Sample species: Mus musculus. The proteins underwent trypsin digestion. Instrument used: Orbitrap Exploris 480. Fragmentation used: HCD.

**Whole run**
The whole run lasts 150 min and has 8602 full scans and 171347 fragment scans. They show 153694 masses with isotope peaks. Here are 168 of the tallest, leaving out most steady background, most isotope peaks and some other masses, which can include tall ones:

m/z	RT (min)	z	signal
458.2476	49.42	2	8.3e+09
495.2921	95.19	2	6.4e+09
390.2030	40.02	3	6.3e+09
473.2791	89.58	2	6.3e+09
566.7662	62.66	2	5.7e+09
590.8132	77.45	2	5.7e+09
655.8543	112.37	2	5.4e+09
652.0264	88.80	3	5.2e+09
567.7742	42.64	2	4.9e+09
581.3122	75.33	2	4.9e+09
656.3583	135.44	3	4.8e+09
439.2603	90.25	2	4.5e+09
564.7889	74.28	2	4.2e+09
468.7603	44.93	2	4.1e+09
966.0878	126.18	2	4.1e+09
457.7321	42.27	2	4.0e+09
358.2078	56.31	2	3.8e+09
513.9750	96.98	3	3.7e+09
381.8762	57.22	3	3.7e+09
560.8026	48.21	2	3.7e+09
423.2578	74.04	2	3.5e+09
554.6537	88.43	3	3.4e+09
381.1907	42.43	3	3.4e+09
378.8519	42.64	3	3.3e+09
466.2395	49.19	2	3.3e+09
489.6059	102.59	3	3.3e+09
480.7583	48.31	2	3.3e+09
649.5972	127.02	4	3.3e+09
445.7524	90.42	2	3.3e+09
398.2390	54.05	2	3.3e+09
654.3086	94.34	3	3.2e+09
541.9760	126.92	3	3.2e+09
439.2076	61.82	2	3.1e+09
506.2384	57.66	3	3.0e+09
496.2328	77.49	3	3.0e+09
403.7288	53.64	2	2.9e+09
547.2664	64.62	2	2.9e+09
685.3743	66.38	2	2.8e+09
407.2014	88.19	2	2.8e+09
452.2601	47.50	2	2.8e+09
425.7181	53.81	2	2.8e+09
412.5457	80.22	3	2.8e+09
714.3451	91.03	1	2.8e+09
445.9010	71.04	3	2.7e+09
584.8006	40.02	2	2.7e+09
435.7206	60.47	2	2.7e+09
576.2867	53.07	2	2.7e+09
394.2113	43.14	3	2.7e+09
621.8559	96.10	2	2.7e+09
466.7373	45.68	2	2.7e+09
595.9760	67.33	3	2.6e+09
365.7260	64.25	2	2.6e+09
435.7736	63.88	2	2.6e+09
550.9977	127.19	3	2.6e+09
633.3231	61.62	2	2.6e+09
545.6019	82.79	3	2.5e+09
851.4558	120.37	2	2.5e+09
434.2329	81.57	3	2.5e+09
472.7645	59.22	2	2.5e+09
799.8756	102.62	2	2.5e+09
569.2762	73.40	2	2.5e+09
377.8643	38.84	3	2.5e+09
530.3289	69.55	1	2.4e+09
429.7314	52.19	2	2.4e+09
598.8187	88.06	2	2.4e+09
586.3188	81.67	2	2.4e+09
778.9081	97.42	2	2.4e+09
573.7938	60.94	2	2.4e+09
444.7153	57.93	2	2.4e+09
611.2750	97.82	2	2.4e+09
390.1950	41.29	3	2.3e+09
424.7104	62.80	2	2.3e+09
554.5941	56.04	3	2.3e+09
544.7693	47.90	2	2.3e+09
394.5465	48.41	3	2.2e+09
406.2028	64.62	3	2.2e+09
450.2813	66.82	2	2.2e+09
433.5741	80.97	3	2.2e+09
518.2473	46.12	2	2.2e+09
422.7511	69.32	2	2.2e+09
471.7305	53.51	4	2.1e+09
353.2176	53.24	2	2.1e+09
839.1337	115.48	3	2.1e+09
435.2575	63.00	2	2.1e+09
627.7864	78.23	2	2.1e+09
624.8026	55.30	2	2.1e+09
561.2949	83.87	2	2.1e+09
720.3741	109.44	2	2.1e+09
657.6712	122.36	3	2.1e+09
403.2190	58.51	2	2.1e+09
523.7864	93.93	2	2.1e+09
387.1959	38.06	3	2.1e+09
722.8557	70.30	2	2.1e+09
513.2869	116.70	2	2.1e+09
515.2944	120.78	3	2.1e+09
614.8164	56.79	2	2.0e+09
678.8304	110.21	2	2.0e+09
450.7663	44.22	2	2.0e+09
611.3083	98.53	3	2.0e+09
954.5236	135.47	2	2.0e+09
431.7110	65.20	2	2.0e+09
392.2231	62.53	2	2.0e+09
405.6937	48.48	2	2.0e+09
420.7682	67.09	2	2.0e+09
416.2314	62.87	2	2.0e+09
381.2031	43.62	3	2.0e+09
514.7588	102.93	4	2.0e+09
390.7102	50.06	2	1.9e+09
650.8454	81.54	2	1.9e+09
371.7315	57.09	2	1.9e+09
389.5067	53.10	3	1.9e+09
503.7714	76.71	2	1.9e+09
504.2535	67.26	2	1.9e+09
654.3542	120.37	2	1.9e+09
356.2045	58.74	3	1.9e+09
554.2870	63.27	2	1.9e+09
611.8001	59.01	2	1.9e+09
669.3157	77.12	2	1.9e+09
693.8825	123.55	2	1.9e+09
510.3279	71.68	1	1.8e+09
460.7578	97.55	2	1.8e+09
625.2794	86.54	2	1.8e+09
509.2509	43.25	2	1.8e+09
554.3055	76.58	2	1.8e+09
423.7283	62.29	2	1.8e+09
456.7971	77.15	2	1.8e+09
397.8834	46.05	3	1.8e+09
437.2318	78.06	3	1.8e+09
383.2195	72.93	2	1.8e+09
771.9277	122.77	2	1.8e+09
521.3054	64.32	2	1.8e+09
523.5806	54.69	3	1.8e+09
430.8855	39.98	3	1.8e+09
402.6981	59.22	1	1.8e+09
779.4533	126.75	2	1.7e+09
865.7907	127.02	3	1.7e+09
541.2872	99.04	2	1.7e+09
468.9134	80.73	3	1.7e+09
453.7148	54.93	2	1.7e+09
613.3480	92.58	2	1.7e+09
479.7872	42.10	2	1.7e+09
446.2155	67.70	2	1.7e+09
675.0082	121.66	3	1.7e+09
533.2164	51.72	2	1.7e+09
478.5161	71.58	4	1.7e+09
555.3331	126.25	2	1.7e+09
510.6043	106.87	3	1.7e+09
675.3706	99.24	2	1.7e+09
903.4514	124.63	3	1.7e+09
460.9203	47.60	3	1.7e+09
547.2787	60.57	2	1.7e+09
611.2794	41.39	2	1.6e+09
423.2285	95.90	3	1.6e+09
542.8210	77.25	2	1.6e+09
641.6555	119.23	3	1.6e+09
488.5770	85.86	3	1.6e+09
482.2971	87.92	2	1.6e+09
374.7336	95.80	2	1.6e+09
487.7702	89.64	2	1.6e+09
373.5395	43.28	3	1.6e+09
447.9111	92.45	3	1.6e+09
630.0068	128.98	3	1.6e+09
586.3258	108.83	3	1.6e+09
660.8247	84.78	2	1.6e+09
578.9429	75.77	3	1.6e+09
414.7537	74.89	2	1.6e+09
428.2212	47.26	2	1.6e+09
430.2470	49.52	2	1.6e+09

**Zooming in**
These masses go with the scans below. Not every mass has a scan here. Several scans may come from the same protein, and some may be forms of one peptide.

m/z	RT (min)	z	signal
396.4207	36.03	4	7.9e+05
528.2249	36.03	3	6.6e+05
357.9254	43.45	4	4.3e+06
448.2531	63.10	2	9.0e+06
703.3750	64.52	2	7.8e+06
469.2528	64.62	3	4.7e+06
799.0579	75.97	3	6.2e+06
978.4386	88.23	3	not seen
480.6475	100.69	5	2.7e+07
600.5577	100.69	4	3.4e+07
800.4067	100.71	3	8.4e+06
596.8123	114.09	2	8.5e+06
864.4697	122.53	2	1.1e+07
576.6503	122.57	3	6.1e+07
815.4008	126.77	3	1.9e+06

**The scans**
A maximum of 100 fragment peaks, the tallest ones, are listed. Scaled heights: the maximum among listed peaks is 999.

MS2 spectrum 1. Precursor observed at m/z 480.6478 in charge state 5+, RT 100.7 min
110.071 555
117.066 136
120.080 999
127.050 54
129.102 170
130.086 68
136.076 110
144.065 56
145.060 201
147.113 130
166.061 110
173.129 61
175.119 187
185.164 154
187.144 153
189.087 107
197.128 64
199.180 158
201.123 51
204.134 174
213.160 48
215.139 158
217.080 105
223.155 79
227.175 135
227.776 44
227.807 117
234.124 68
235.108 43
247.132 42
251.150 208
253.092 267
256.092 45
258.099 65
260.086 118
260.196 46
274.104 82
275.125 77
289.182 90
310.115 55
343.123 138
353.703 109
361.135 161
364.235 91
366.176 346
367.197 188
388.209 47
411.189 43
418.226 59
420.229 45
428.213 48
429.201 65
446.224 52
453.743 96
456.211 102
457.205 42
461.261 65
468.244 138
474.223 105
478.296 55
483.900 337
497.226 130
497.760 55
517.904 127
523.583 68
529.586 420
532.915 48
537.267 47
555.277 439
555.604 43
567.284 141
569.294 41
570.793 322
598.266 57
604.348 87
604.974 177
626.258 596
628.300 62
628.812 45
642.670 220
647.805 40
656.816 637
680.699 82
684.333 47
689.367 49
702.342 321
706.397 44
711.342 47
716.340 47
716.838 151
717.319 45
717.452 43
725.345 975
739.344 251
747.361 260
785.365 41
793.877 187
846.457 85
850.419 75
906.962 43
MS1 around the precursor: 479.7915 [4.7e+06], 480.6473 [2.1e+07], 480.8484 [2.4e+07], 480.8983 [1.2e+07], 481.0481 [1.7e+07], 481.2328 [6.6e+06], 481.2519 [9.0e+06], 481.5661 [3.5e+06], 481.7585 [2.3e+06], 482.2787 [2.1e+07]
First choice: SGDTLLLLHHGDFSAEEVFRR 99%
From: Transmembrane protein 43 (Tmem43, Q9DBS1)
Ions assigned:
m/z 175.119: y(1)
m/z 289.182: y(4)++
m/z 706.397: y(5)
m/z 353.703: y(5)++
m/z 418.226: y(6)++
m/z 453.743: y(7)++
m/z 570.793: y(9)++
m/z 628.300: y(10)++
m/z 656.816: y(11)++
m/z 725.345: y(12)++
m/z 483.900: y(12)+++
m/z 793.877: y(13)++
m/z 529.586: y(13)+++
m/z 850.419: y(14)++
m/z 567.284: y(14)+++
m/z 906.962: y(15)++
m/z 604.974: y(15)+++
m/z 642.670: y(16)+++
m/z 145.060: b(2)
m/z 260.086: b(3)
m/z 361.135: b(4)
m/z 474.223: b(5)
m/z 461.261: y(3)-NH3
m/z 689.367: y(5)-NH3
m/z 647.805: y(11)-H2O++
m/z 716.340: y(12)-H2O++
m/z 716.838: y(12)-NH3++
m/z 785.365: y(13)-NH3++
m/z 127.050: b(2)-H2O
m/z 343.123: b(4)-H2O
m/z 456.211: b(5)-H2O
m/z 569.294: b(6)-H2O
m/z 117.066: a(2)
m/z 446.224: a(5)
m/z 187.144: int. TL-CO
m/z 189.087: int. DT-CO
m/z 197.128: int. TL-H2O
m/z 199.180: int. LL-CO
m/z 215.139: int. TL
m/z 217.080: int. DT
m/z 223.155: int. LH-CO
m/z 227.175: int. LL
m/z 235.108: int. FS
m/z 247.132: int. HH-CO
m/z 251.150: int. LH
m/z 256.092: int. GDT-H2O
m/z 274.104: int. GDT
m/z 275.125: int. HH
m/z 310.115: int. HGD
m/z 364.235: int. LLH
m/z 388.209: int. LHH
m/z 429.201: int. AEEV
m/z 110.071: imm H
m/z 120.080: imm F
Further peaks fit a co-eluting peptide: DHIMEIFSTYGK (3+, m/z 480.90): y(1) 147.113, y(2) 204.134, b(2) 253.092, b(3) 366.176, y(3) 367.197, y(4) 468.244, y(5) 555.277, b(5) 626.258, y(6) 702.342, b(6) 739.344

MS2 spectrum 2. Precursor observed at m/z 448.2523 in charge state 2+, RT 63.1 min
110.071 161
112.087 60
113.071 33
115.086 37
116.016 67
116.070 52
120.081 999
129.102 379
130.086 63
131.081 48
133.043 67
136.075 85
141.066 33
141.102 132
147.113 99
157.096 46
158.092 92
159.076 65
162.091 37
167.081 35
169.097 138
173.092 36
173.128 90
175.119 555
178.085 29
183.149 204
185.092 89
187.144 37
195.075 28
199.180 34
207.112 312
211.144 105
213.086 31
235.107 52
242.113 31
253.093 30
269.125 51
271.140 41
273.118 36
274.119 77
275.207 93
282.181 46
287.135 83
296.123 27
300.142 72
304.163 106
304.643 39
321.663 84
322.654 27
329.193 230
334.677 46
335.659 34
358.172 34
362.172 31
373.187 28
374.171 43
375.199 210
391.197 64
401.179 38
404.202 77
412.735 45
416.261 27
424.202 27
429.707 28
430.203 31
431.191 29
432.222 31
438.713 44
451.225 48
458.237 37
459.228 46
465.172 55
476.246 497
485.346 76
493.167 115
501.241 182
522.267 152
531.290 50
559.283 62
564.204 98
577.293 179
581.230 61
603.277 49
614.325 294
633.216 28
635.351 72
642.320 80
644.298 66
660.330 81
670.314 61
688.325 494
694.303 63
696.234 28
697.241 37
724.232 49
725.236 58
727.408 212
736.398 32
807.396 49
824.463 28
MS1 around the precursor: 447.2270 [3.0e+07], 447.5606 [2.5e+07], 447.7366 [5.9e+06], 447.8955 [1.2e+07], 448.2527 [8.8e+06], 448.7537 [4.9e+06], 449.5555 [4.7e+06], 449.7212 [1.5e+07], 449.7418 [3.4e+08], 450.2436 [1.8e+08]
First choice: APLLGDGPR 99%
From: pre-mRNA 3' end processing protein WDR33 (Wdr33, Q8K4P0)
Ions assigned:
m/z 175.119: y(1)
m/z 329.193: y(3)
m/z 501.241: y(5)
m/z 614.325: y(6)
m/z 727.408: y(7)
m/z 824.463: y(8)
m/z 412.735: y(8)++
m/z 169.097: b(2)
m/z 282.181: b(3)
m/z 158.092: y(1)-NH3
m/z 141.102: a(2)
m/z 112.087: imm R-NH3

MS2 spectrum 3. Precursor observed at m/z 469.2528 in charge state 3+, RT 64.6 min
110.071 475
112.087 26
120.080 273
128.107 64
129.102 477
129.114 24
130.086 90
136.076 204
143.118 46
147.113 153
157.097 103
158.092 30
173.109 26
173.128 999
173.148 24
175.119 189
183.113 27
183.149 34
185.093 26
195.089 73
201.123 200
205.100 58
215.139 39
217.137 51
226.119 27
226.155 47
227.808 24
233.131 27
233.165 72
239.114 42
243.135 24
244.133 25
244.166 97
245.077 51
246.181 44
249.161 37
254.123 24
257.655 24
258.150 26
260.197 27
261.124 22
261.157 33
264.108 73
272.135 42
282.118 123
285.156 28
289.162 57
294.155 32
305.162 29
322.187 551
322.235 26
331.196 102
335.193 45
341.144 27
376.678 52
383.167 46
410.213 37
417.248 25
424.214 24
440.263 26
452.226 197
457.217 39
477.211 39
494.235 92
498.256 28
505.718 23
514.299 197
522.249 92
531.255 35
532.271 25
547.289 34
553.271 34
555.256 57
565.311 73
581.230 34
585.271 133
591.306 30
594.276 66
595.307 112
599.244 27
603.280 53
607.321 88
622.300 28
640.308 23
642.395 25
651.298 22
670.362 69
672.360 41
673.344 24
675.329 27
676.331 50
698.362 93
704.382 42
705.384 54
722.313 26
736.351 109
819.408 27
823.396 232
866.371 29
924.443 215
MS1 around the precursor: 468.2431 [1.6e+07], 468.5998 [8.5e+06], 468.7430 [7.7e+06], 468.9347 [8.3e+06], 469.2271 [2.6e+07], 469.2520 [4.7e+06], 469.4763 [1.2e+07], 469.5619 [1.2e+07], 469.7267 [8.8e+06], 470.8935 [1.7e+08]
First choice: QRGDQLIPYSTK 90%
From: Transmembrane protein 43 (Tmem43, Q9DBS1)
Ions assigned:
m/z 147.113: y(1)
m/z 335.193: y(3)
m/z 498.256: y(4)
m/z 595.307: y(5)
m/z 457.217: b(4)
m/z 585.271: b(5)
m/z 698.362: b(6)
m/z 129.102: y(1)-H2O
m/z 130.086: y(1)-NH3
m/z 670.362: a(6)
m/z 112.087: imm R-NH3
m/z 129.114: imm R
m/z 136.076: imm Y

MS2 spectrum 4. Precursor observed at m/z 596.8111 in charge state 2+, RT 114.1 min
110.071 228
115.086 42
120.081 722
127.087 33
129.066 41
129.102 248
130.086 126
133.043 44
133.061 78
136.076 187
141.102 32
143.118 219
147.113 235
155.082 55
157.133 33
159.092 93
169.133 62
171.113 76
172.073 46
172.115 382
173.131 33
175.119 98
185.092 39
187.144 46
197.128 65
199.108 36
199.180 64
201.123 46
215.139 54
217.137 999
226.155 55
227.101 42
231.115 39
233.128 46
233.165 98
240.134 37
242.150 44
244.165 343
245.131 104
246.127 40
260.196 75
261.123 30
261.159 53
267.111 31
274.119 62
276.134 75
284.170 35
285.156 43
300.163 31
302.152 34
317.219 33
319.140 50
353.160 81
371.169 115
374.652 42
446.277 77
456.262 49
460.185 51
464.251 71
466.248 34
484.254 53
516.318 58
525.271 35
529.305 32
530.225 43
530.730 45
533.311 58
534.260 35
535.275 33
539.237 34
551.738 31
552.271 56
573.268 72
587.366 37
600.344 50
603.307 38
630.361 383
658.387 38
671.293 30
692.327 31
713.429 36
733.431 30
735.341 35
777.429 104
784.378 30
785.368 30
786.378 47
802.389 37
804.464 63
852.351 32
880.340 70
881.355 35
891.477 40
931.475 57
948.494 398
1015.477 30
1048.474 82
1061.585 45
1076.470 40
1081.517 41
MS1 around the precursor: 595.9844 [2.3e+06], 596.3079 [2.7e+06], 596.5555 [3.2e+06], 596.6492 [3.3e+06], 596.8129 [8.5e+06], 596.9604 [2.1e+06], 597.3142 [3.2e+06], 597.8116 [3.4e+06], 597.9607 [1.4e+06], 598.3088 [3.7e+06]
First choice: MIGNFPSWLK 99%
From: Protein TANC2 (Tanc2, A2A690)
Ions assigned:
m/z 147.113: y(1)
m/z 260.196: y(2)
m/z 446.277: y(3)
m/z 533.311: y(4)
m/z 630.361: y(5)
m/z 777.429: y(6)
m/z 891.477: y(7)
m/z 948.494: y(8)
m/z 1061.585: y(9)
m/z 245.131: b(2)
m/z 302.152: b(3)
m/z 129.102: y(1)-H2O
m/z 130.086: y(1)-NH3
m/z 931.475: y(8)-NH3
m/z 217.137: a(2)
m/z 143.118: int. IG-CO
m/z 171.113: int. IG
m/z 172.073: int. GN
m/z 185.092: int. PS
m/z 274.119: int. SW
m/z 285.156: int. IGN
m/z 319.140: int. GNF
m/z 353.160: int. PSW-H2O
m/z 371.169: int. PSW
m/z 484.254: int. PSWL
m/z 120.081: imm F
m/z 159.092: imm W

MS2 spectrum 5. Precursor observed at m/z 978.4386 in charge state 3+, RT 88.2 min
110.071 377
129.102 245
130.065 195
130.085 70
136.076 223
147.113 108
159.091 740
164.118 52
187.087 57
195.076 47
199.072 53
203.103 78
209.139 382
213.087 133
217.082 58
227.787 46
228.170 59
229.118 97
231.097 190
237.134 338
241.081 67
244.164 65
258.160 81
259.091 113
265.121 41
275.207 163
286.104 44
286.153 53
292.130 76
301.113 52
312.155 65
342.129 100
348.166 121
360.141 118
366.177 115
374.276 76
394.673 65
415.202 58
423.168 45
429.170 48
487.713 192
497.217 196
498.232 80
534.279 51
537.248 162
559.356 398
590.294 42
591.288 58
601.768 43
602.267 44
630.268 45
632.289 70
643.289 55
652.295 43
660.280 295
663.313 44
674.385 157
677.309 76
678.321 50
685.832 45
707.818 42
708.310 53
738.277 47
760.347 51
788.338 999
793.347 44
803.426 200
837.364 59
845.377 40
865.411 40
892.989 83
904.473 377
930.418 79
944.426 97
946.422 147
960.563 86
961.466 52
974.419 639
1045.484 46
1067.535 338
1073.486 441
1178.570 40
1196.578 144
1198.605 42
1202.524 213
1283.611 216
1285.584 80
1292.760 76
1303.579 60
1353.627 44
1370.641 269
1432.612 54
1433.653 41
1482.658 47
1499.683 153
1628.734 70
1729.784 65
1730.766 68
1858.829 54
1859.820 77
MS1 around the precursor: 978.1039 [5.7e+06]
First choice: HVEMYQWVETEESSEYTEDGQVKK picked at isotope +2 99%
From: Transmembrane protein 43 (Tmem43, Q9DBS1)
Ions assigned:
m/z 147.113: y(1)
m/z 275.207: y(2)
m/z 374.276: y(3)
m/z 559.356: y(5)
m/z 674.385: y(6)
m/z 803.426: y(7)
m/z 904.473: y(8)
m/z 1067.535: y(9)
m/z 1196.578: y(10)
m/z 1283.611: y(11)
m/z 1370.641: y(12)
m/z 685.832: y(12)++
m/z 1499.683: y(13)
m/z 1628.734: y(14)
m/z 1729.784: y(15)
m/z 1858.829: y(16)
m/z 237.134: b(2)
m/z 366.177: b(3)
m/z 497.217: b(4)
m/z 660.280: b(5)
m/z 788.338: b(6)
m/z 394.673: b(6)++
m/z 974.419: b(7)
m/z 487.713: b(7)++
m/z 1073.486: b(8)
m/z 537.248: b(8)++
m/z 1202.524: b(9)
m/z 601.768: b(9)++
m/z 1303.579: b(10)
m/z 652.295: b(10)++
m/z 1432.612: b(11)
m/z 129.102: y(1)-H2O
m/z 130.085: y(1)-NH3
m/z 1178.570: y(10)-H2O
m/z 1353.627: y(12)-NH3
m/z 677.309: y(12)-NH3++
m/z 1482.658: y(13)-NH3
m/z 348.166: b(3)-H2O
m/z 643.289: b(10)-H2O++
m/z 209.139: a(2)
m/z 632.289: a(5)
m/z 760.347: a(6)
m/z 946.422: a(7)
m/z 199.072: int. ES-H2O
m/z 203.103: int. ET-CO
m/z 213.087: int. ET-H2O
m/z 217.082: int. ES
m/z 228.170: int. VK
m/z 229.118: int. VE
m/z 231.097: int. ET
m/z 241.081: int. EE-H2O
m/z 258.160: int. WV-CO
m/z 259.091: int. EE
m/z 265.121: int. YT
m/z 286.153: int. WV
m/z 292.130: int. YQ
m/z 301.113: int. DGQ
m/z 342.129: int. ETE-H2O
m/z 360.141: int. ETE
m/z 423.168: int. MYQ
m/z 110.071: imm H
m/z 136.076: imm Y
m/z 159.091: imm W
m/z 602.267: b(9)++ 13C
m/z 1859.820: y(16) 13C

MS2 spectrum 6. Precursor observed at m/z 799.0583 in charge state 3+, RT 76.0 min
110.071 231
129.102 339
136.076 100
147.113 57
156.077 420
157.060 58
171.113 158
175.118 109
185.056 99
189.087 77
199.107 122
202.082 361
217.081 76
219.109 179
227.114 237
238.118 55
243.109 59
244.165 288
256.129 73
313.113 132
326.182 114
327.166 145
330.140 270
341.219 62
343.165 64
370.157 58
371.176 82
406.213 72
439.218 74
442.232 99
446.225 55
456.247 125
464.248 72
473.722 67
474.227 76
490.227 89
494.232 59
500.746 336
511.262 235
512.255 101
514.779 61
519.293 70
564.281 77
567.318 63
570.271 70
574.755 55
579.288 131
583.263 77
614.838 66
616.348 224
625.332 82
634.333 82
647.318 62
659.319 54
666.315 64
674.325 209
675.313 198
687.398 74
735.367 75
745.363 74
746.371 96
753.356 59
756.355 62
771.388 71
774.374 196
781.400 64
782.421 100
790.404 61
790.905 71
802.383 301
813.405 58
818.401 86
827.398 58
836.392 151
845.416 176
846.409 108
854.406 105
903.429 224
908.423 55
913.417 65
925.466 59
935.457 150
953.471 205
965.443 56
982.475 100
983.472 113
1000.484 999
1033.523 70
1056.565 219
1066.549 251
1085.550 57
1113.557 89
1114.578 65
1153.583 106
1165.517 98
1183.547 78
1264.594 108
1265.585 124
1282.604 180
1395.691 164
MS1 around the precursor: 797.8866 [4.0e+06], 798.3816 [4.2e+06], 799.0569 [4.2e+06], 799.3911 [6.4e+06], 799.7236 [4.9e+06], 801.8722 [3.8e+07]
First choice: SNQPSSAVHSSTVIPTGAYGQVAH 99%
From: Protein TANC2 (Tanc2, A2A690)
Ions assigned:
m/z 156.077: y(1)
m/z 227.114: y(2)
m/z 326.182: y(3)
m/z 511.262: y(5)
m/z 674.325: y(6)
m/z 745.363: y(7)
m/z 802.383: y(8)
m/z 903.429: y(9)
m/z 1000.484: y(10)
m/z 500.746: y(10)++
m/z 1033.523: y(21)++
m/z 202.082: b(2)
m/z 330.140: b(3)
m/z 908.423: b(9)
m/z 1282.604: b(13)
m/z 1395.691: b(14)
m/z 219.109: y(4)-NH3++
m/z 494.232: y(5)-NH3
m/z 982.475: y(10)-H2O
m/z 735.367: y(15)-H2O++
m/z 185.056: b(2)-NH3
m/z 313.113: b(3)-NH3
m/z 753.356: b(8)-H2O
m/z 1165.517: b(12)-H2O
m/z 583.263: b(12)-H2O++
m/z 1264.594: b(13)-H2O
m/z 1265.585: b(13)-NH3
m/z 171.113: int. AV
m/z 189.087: int. ST
m/z 199.107: int. PT
m/z 238.118: int. PTG-H2O
m/z 243.109: int. NQ
m/z 256.129: int. PTG
m/z 327.166: int. PTGA
m/z 442.232: int. PSSAV
m/z 490.227: int. PTGAY
m/z 579.288: int. PSSAVH
m/z 110.071: imm H
m/z 136.076: imm Y
m/z 983.472: y(10)-H2O 13C

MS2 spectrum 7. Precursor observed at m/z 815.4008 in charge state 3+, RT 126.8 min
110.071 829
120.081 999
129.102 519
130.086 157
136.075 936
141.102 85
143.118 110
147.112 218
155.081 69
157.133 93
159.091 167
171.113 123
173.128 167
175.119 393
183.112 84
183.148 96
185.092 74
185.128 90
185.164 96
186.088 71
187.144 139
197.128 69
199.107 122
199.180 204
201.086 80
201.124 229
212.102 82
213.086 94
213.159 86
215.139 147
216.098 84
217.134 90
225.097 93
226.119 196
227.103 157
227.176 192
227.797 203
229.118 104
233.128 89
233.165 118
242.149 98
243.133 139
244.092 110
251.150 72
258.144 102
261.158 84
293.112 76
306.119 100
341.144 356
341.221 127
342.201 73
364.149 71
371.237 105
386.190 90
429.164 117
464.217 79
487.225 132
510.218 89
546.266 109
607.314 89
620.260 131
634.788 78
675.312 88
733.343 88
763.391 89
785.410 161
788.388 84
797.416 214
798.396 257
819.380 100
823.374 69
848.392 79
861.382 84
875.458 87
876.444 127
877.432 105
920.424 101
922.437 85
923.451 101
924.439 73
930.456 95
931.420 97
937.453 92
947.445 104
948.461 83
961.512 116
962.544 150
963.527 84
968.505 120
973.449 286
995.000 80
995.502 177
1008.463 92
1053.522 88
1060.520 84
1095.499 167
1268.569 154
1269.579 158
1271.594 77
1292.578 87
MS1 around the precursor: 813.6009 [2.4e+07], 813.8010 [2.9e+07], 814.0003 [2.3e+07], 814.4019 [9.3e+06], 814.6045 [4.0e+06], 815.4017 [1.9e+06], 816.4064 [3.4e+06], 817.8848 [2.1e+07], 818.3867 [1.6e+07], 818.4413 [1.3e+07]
First choice: (pyro)-QGHWQIVDLLLTHGADVNMADK 90%
From: Protein TANC2 (Tanc2, A2A690)
Ions assigned:
m/z 147.112: y(1)
m/z 464.217: y(4)
m/z 920.424: y(9)
m/z 1271.594: y(12)
m/z 306.119: b(3)
m/z 620.260: b(5)
m/z 733.343: b(6)
m/z 947.445: b(8)
m/z 1060.520: b(9)
m/z 129.102: y(1)-H2O
m/z 130.086: y(1)-NH3
m/z 798.396: y(15)-NH3++
m/z 968.505: y(18)-NH3++
m/z 110.071: imm H
m/z 159.091: imm W

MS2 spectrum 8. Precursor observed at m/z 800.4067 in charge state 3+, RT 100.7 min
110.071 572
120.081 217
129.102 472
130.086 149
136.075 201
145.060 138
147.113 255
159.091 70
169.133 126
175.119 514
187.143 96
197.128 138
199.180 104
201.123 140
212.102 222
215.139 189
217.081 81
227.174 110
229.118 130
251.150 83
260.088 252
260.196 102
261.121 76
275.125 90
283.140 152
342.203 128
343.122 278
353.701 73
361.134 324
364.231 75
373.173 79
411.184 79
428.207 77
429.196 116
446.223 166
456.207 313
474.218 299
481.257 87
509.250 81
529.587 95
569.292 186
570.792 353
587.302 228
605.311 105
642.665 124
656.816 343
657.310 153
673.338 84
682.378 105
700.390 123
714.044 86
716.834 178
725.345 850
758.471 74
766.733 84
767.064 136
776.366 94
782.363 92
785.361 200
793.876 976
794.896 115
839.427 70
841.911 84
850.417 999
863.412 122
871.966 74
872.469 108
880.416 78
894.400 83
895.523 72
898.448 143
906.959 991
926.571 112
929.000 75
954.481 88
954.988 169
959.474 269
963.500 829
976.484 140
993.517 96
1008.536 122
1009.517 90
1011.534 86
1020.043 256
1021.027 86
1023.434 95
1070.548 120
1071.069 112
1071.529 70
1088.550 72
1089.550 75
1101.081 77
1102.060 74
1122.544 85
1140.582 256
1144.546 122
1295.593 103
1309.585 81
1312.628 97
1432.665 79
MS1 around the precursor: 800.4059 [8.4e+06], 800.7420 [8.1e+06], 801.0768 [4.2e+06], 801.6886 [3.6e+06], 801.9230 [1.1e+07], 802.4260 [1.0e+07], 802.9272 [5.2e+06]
The same neutral mass as scan 1, at another charge and at about the same time. The peaks in common include scan 1's y(1), y(5)++, y(9)++, y(11)++, y(12)++, y(13)++, y(14)++ and y(15)++.
First choice: SGDTLLLLHHGDFSAEEVFRR 99%
From: Transmembrane protein 43 (Tmem43, Q9DBS1)
Ions assigned:
m/z 175.119: y(1)
m/z 353.701: y(5)++
m/z 993.517: y(8)
m/z 1140.582: y(9)
m/z 570.792: y(9)++
m/z 1312.628: y(11)
m/z 656.816: y(11)++
m/z 725.345: y(12)++
m/z 793.876: y(13)++
m/z 850.417: y(14)++
m/z 906.959: y(15)++
m/z 963.500: y(16)++
m/z 1020.043: y(17)++
m/z 714.044: y(18)+++
m/z 145.060: b(2)
m/z 260.088: b(3)
m/z 361.134: b(4)
m/z 474.218: b(5)
m/z 587.302: b(6)
m/z 700.390: b(7)
m/z 976.484: y(8)-NH3
m/z 1295.593: y(11)-NH3
m/z 1432.665: y(12)-NH3
m/z 716.834: y(12)-NH3++
m/z 785.361: y(13)-NH3++
m/z 841.911: y(14)-NH3++
m/z 898.448: y(15)-NH3++
m/z 954.988: y(16)-NH3++
m/z 1011.534: y(17)-NH3++
m/z 343.122: b(4)-H2O
m/z 456.207: b(5)-H2O
m/z 569.292: b(6)-H2O
m/z 682.378: b(7)-H2O
m/z 446.223: a(5)
m/z 187.143: int. TL-CO
m/z 197.128: int. TL-H2O
m/z 199.180: int. LL-CO
m/z 201.123: int. EV-CO
m/z 215.139: int. TL
m/z 217.081: int. DT
m/z 227.174: int. LL
m/z 229.118: int. EV
m/z 251.150: int. LH
m/z 275.125: int. HH
m/z 364.231: int. LLH
m/z 429.196: int. AEEV
m/z 110.071: imm H
m/z 120.081: imm F

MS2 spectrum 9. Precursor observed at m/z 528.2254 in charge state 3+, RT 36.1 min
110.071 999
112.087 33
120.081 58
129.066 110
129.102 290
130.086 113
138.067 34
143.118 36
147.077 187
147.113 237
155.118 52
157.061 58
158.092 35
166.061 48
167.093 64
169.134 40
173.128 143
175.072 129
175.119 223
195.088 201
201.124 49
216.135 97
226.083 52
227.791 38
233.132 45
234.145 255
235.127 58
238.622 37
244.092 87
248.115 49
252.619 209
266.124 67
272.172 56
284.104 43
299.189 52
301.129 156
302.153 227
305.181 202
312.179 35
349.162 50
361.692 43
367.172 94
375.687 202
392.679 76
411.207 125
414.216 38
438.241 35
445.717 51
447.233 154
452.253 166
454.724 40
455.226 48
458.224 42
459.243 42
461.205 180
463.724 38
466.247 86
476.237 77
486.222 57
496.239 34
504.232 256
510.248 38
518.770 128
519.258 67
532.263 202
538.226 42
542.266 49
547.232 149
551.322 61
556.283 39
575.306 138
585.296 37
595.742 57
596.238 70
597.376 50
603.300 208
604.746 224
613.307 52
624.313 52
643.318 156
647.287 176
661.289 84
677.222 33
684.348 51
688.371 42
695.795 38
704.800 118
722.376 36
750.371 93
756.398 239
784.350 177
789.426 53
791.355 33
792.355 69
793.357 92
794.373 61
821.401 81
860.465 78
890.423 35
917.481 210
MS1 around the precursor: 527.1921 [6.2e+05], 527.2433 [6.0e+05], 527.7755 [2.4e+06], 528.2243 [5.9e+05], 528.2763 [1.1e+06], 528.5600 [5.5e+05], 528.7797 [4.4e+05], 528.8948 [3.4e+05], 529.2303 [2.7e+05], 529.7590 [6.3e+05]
First choice: SSSLDGDHHDGYHR 99%
From: pre-mRNA 3' end processing protein WDR33 (Wdr33, Q8K4P0)
Ions assigned:
m/z 175.119: y(1)
m/z 312.179: y(2)
m/z 532.263: y(4)
m/z 647.287: y(5)
m/z 784.350: y(6)
m/z 392.679: y(6)++
m/z 461.205: y(7)++
m/z 604.746: y(10)++
m/z 661.289: y(11)++
m/z 704.800: y(12)++
m/z 175.072: b(2)
m/z 547.232: b(6)
m/z 158.092: y(1)-NH3
m/z 538.226: y(9)-H2O++
m/z 595.742: y(10)-H2O++
m/z 596.238: y(10)-NH3++
m/z 695.795: y(12)-H2O++
m/z 157.061: b(2)-H2O
m/z 244.092: b(3)-H2O
m/z 147.077: a(2)
m/z 110.071: imm H
m/z 112.087: imm R-NH3
Further peaks fit a co-eluting peptide: HGATHVFASK (2+, m/z 527.77): y(1) 147.113, b(2) 195.088, y(2) 234.145, b(3) 266.124, y(3) 305.181, b(4) 367.172, y(4) 452.253, b(5) 504.232, y(5) 551.322, b(6) 603.300, b(7) 750.371, y(7) 789.426, b(8) 821.401, y(8) 860.465, y(9) 917.481

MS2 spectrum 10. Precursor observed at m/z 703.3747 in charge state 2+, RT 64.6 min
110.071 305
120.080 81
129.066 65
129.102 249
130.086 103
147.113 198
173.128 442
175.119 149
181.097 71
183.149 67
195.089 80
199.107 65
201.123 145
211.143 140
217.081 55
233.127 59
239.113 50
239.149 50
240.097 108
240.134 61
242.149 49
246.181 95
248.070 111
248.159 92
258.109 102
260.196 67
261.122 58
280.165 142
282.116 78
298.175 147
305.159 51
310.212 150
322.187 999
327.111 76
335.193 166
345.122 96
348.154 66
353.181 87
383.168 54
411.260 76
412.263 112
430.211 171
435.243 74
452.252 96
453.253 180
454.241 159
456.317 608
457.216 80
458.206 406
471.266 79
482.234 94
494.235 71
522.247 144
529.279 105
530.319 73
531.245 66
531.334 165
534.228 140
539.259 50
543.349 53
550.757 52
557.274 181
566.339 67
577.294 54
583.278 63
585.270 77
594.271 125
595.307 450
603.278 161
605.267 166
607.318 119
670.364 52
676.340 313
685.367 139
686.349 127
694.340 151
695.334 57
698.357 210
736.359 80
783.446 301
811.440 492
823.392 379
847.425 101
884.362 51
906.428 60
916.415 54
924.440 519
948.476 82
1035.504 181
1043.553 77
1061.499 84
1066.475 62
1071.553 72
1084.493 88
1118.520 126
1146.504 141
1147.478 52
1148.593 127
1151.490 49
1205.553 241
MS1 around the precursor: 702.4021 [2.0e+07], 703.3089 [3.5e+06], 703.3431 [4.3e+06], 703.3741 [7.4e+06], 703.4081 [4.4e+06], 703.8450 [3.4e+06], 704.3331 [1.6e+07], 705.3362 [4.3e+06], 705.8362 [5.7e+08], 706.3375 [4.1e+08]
The same neutral mass as scan 3, at another charge and at about the same time. Shared peaks include that scan's b(4), b(5), b(6), y(1), y(3) and y(5).
First choice: QRGDQLIPYSTK 90%
From: Transmembrane protein 43 (Tmem43, Q9DBS1)
Ions assigned:
m/z 147.113: y(1)
m/z 248.159: y(2)
m/z 335.193: y(3)
m/z 595.307: y(5)
m/z 457.216: b(4)
m/z 585.270: b(5)
m/z 698.357: b(6)
m/z 811.440: b(7)
m/z 1071.553: b(9)
m/z 129.102: y(1)-H2O
m/z 130.086: y(1)-NH3
m/z 577.294: y(5)-H2O
m/z 557.274: a(5)
m/z 670.364: a(6)
m/z 783.446: a(7)

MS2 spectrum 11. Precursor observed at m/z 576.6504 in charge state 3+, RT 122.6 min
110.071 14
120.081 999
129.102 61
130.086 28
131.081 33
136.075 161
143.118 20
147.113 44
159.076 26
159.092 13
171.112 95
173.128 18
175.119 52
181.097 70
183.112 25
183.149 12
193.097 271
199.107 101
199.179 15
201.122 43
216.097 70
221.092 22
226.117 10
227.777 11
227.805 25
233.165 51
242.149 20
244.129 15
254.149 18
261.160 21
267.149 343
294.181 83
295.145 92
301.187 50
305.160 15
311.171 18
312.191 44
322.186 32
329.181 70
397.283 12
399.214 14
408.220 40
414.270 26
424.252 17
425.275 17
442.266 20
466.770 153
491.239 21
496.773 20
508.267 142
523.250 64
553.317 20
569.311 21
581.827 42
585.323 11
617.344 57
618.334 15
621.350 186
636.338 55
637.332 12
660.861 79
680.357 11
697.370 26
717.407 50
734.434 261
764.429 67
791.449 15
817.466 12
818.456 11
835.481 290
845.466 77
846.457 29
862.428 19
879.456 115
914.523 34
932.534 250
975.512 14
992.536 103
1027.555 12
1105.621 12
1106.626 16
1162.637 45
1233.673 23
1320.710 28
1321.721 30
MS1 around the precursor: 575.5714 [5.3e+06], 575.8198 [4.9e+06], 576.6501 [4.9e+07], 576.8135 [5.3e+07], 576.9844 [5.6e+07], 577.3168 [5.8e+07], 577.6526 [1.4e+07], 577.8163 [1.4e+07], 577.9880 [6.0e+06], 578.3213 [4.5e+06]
First choice: FFLSAGLIDKIDNFK 99%
From: Transmembrane protein 43 (Tmem43, Q9DBS1)
Ions assigned:
m/z 147.113: y(1)
m/z 294.181: y(2)
m/z 408.220: y(3)
m/z 523.250: y(4)
m/z 636.338: y(5)
m/z 764.429: y(6)
m/z 879.456: y(7)
m/z 992.536: y(8)
m/z 496.773: y(8)++
m/z 1105.621: y(9)
m/z 553.317: y(9)++
m/z 1162.637: y(10)
m/z 581.827: y(10)++
m/z 1233.673: y(11)
m/z 617.344: y(11)++
m/z 717.407: y(13)++
m/z 295.145: b(2)
m/z 1320.710: b(12)
m/z 660.861: b(12)++
m/z 129.102: y(1)-H2O
m/z 130.086: y(1)-NH3
m/z 618.334: y(5)-H2O
m/z 862.428: y(7)-NH3
m/z 975.512: y(8)-NH3
m/z 267.149: a(2)
m/z 131.081: int. SA-CO
m/z 143.118: int. GL-CO
m/z 159.076: int. SA
m/z 171.112: int. GL
m/z 173.128: int. LS-CO
m/z 183.112: int. LS-H2O
m/z 201.122: int. LS
m/z 216.097: int. SAG
m/z 233.165: int. FL-CO
m/z 242.149: int. AGL
m/z 244.129: int. DK
m/z 261.160: int. FL
m/z 329.181: int. LSAG
m/z 120.081: imm F
m/z 1106.626: y(9) 13C
m/z 1321.721: b(12) 13C
Further peaks fit a co-eluting peptide: GYPTLLWFR (2+, m/z 576.81): y(1) 175.119, b(2) 221.092, y(2) 322.186, y(3) 508.267, y(4) 621.350, y(5) 734.434, y(6) 835.481, y(7) 932.534

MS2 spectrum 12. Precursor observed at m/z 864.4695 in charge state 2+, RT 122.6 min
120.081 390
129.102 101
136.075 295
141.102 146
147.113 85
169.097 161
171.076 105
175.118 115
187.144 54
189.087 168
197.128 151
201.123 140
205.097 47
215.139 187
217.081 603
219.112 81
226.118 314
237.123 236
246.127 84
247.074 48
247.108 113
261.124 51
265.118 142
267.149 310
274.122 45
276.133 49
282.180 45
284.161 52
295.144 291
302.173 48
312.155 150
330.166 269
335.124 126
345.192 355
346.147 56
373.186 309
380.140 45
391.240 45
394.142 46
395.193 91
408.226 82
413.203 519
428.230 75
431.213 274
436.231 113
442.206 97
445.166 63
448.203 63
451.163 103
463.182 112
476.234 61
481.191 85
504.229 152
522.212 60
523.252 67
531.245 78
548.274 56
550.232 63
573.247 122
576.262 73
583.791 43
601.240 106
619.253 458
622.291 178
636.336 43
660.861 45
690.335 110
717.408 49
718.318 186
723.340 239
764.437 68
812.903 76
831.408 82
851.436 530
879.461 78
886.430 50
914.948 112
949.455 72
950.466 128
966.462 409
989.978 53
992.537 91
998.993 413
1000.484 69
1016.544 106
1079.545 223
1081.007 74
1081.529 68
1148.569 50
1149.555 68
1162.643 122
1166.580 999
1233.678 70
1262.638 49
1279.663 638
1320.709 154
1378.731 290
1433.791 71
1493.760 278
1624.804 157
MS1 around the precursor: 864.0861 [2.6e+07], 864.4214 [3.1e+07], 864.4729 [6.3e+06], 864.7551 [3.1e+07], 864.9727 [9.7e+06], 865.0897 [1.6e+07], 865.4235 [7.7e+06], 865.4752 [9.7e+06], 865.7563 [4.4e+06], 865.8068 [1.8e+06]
Same neutral mass as scan 11, at another charge and at about the same time. Recurring here: that scan's y(4), y(5), y(6), y(7), y(8), y(10), y(11) and y(13)++.
First choice: FFLSAGLIDKIDNFK 90%
From: Transmembrane protein 43 (Tmem43, Q9DBS1)
Ions assigned:
m/z 147.113: y(1)
m/z 523.252: y(4)
m/z 636.336: y(5)
m/z 764.437: y(6)
m/z 879.461: y(7)
m/z 992.537: y(8)
m/z 1162.643: y(10)
m/z 1233.678: y(11)
m/z 1433.791: y(13)
m/z 717.408: y(13)++
m/z 295.144: b(2)
m/z 408.226: b(3)
m/z 1320.709: b(12)
m/z 660.861: b(12)++
m/z 129.102: y(1)-H2O
m/z 267.149: a(2)
m/z 120.081: imm F
Further peaks fit a co-eluting peptide: TDITYPAGFMDVISIDKTGENFR (3+, m/z 864.09): y(1) 175.118, b(2) 217.081, b(3) 330.166, b(4) 431.213, y(3) 436.231, y(5) 622.291, y(6) 723.340, y(7) 851.436, y(8) 966.462, y(9) 1079.545, y(10) 1166.580, y(11) 1279.663, y(12) 1378.731, y(13) 1493.760, y(14) 1624.804

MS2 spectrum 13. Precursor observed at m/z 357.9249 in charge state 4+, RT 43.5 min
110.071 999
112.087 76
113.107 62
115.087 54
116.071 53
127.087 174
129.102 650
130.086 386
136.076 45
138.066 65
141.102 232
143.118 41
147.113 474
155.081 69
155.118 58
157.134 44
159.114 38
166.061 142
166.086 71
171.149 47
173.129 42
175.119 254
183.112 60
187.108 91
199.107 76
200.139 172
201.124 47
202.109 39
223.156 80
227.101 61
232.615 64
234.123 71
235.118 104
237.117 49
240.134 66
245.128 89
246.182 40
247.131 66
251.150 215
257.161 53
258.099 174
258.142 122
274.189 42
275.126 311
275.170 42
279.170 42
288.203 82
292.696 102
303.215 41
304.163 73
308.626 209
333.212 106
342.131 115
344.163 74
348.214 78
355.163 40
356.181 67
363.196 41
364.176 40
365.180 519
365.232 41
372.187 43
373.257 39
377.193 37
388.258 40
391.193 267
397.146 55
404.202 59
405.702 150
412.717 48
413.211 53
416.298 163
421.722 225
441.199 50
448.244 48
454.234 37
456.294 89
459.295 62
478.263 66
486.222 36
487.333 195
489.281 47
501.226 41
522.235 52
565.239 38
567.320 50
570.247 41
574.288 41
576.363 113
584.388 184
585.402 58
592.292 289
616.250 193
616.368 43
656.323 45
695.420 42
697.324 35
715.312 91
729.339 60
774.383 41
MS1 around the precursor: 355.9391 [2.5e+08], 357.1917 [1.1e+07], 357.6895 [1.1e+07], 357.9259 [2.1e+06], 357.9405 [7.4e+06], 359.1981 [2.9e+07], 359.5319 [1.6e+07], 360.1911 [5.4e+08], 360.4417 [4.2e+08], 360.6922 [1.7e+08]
First choice: GPPNHHLGPMSER 99%
From: pre-mRNA 3' end processing protein WDR33 (Wdr33, Q8K4P0)
Ions assigned:
m/z 175.119: y(1)
m/z 304.163: y(2)
m/z 391.193: y(3)
m/z 522.235: y(4)
m/z 155.081: b(2)
m/z 377.193: b(7)++
m/z 405.702: b(8)++
m/z 454.234: b(9)++
m/z 234.123: b(3)-H2O
m/z 127.087: a(2)
m/z 110.071: imm H
m/z 112.087: imm R-NH3
Further peaks fit a co-eluting peptide: HHPEDVEPALRK (4+, m/z 357.69): y(1) 147.113, b(2) 275.126, y(2) 303.215, y(3) 416.298, y(4) 487.333, y(5) 584.388, b(5) 616.250, b(6) 715.312

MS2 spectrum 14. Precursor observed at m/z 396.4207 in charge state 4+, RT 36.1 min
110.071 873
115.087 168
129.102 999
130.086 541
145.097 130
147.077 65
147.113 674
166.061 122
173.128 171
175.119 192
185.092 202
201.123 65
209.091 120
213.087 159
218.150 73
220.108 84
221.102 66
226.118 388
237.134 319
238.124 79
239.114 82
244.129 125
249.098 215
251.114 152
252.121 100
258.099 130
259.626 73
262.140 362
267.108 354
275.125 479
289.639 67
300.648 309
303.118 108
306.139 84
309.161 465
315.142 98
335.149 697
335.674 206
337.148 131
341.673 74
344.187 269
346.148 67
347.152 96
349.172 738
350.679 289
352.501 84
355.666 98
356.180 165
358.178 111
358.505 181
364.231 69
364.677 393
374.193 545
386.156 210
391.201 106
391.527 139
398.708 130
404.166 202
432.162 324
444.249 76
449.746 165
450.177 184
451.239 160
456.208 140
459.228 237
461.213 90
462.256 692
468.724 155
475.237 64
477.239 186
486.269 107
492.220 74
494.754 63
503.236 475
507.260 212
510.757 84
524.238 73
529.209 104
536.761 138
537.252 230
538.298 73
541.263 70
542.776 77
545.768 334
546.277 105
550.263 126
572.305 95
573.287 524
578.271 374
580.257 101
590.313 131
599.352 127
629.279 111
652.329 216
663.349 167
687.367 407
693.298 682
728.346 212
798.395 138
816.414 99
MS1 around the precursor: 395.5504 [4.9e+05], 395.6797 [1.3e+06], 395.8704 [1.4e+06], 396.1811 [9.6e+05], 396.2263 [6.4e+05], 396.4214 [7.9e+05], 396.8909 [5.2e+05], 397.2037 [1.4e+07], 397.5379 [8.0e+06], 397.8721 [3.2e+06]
First choice: SSSLDGDHHDGYHR 90%
From: pre-mRNA 3' end processing protein WDR33 (Wdr33, Q8K4P0)
Ions assigned:
m/z 175.119: y(1)
m/z 475.237: y(3)
m/z 238.124: y(3)++
m/z 461.213: y(7)++
m/z 346.148: y(8)+++
m/z 629.279: y(5)-H2O
m/z 315.142: y(5)-H2O++
m/z 147.077: a(2)
m/z 110.071: imm H
Further peaks fit a co-eluting peptide: VHHEPQLSDK (3+, m/z 397.20): y(1) 147.113, b(2) 237.134, y(2) 262.140, y(3) 349.172, b(3) 374.193, y(4) 462.256, b(4) 503.236, y(5) 590.313, y(6) 687.367, b(6) 728.346, y(7) 816.414

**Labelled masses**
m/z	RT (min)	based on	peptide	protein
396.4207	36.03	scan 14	SSSLDGDHHDGYHR	Wdr33
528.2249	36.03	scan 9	SSSLDGDHHDGYHR	Wdr33
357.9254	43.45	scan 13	GPPNHHLGPMSER	Wdr33
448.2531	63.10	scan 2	APLLGDGPR	Wdr33
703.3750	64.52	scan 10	QRGDQLIPYSTK	Tmem43
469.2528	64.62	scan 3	QRGDQLIPYSTK	Tmem43
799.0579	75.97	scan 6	SNQPSSAVHSSTVIPTGAYGQVAH	Tanc2
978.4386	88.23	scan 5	HVEMYQWVETEESSEYTEDGQVKK picked at isotope +2	Tmem43
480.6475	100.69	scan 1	SGDTLLLLHHGDFSAEEVFRR	Tmem43
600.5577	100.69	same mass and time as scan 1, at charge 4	SGDTLLLLHHGDFSAEEVFRR	Tmem43
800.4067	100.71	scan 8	SGDTLLLLHHGDFSAEEVFRR	Tmem43
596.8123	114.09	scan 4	MIGNFPSWLK	Tanc2
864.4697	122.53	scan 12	FFLSAGLIDKIDNFK	Tmem43
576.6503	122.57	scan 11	FFLSAGLIDKIDNFK	Tmem43
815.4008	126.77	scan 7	(pyro)-QGHWQIVDLLLTHGADVNMADK	Tanc2

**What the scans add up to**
- Scans 1, 3, 5, 8, 10, 11 and 12: 4 peptides of Transmembrane protein 43 (Tmem43, Q9DBS1). These scans cover residues 118-141, 190-204 and 267-299 of its 400 residues.
- Scans 2, 9, 13 and 14: 3 peptides of pre-mRNA 3' end processing protein WDR33 (Wdr33, Q8K4P0). These scans cover residues 901-909, 955-967 and 1271-1284 of its 1330 residues.
- Scans 4, 6 and 7: 3 peptides of Protein TANC2 (Tanc2, A2A690). These scans cover residues 565-574, 1077-1098 and 1619-1642 of its 1994 residues.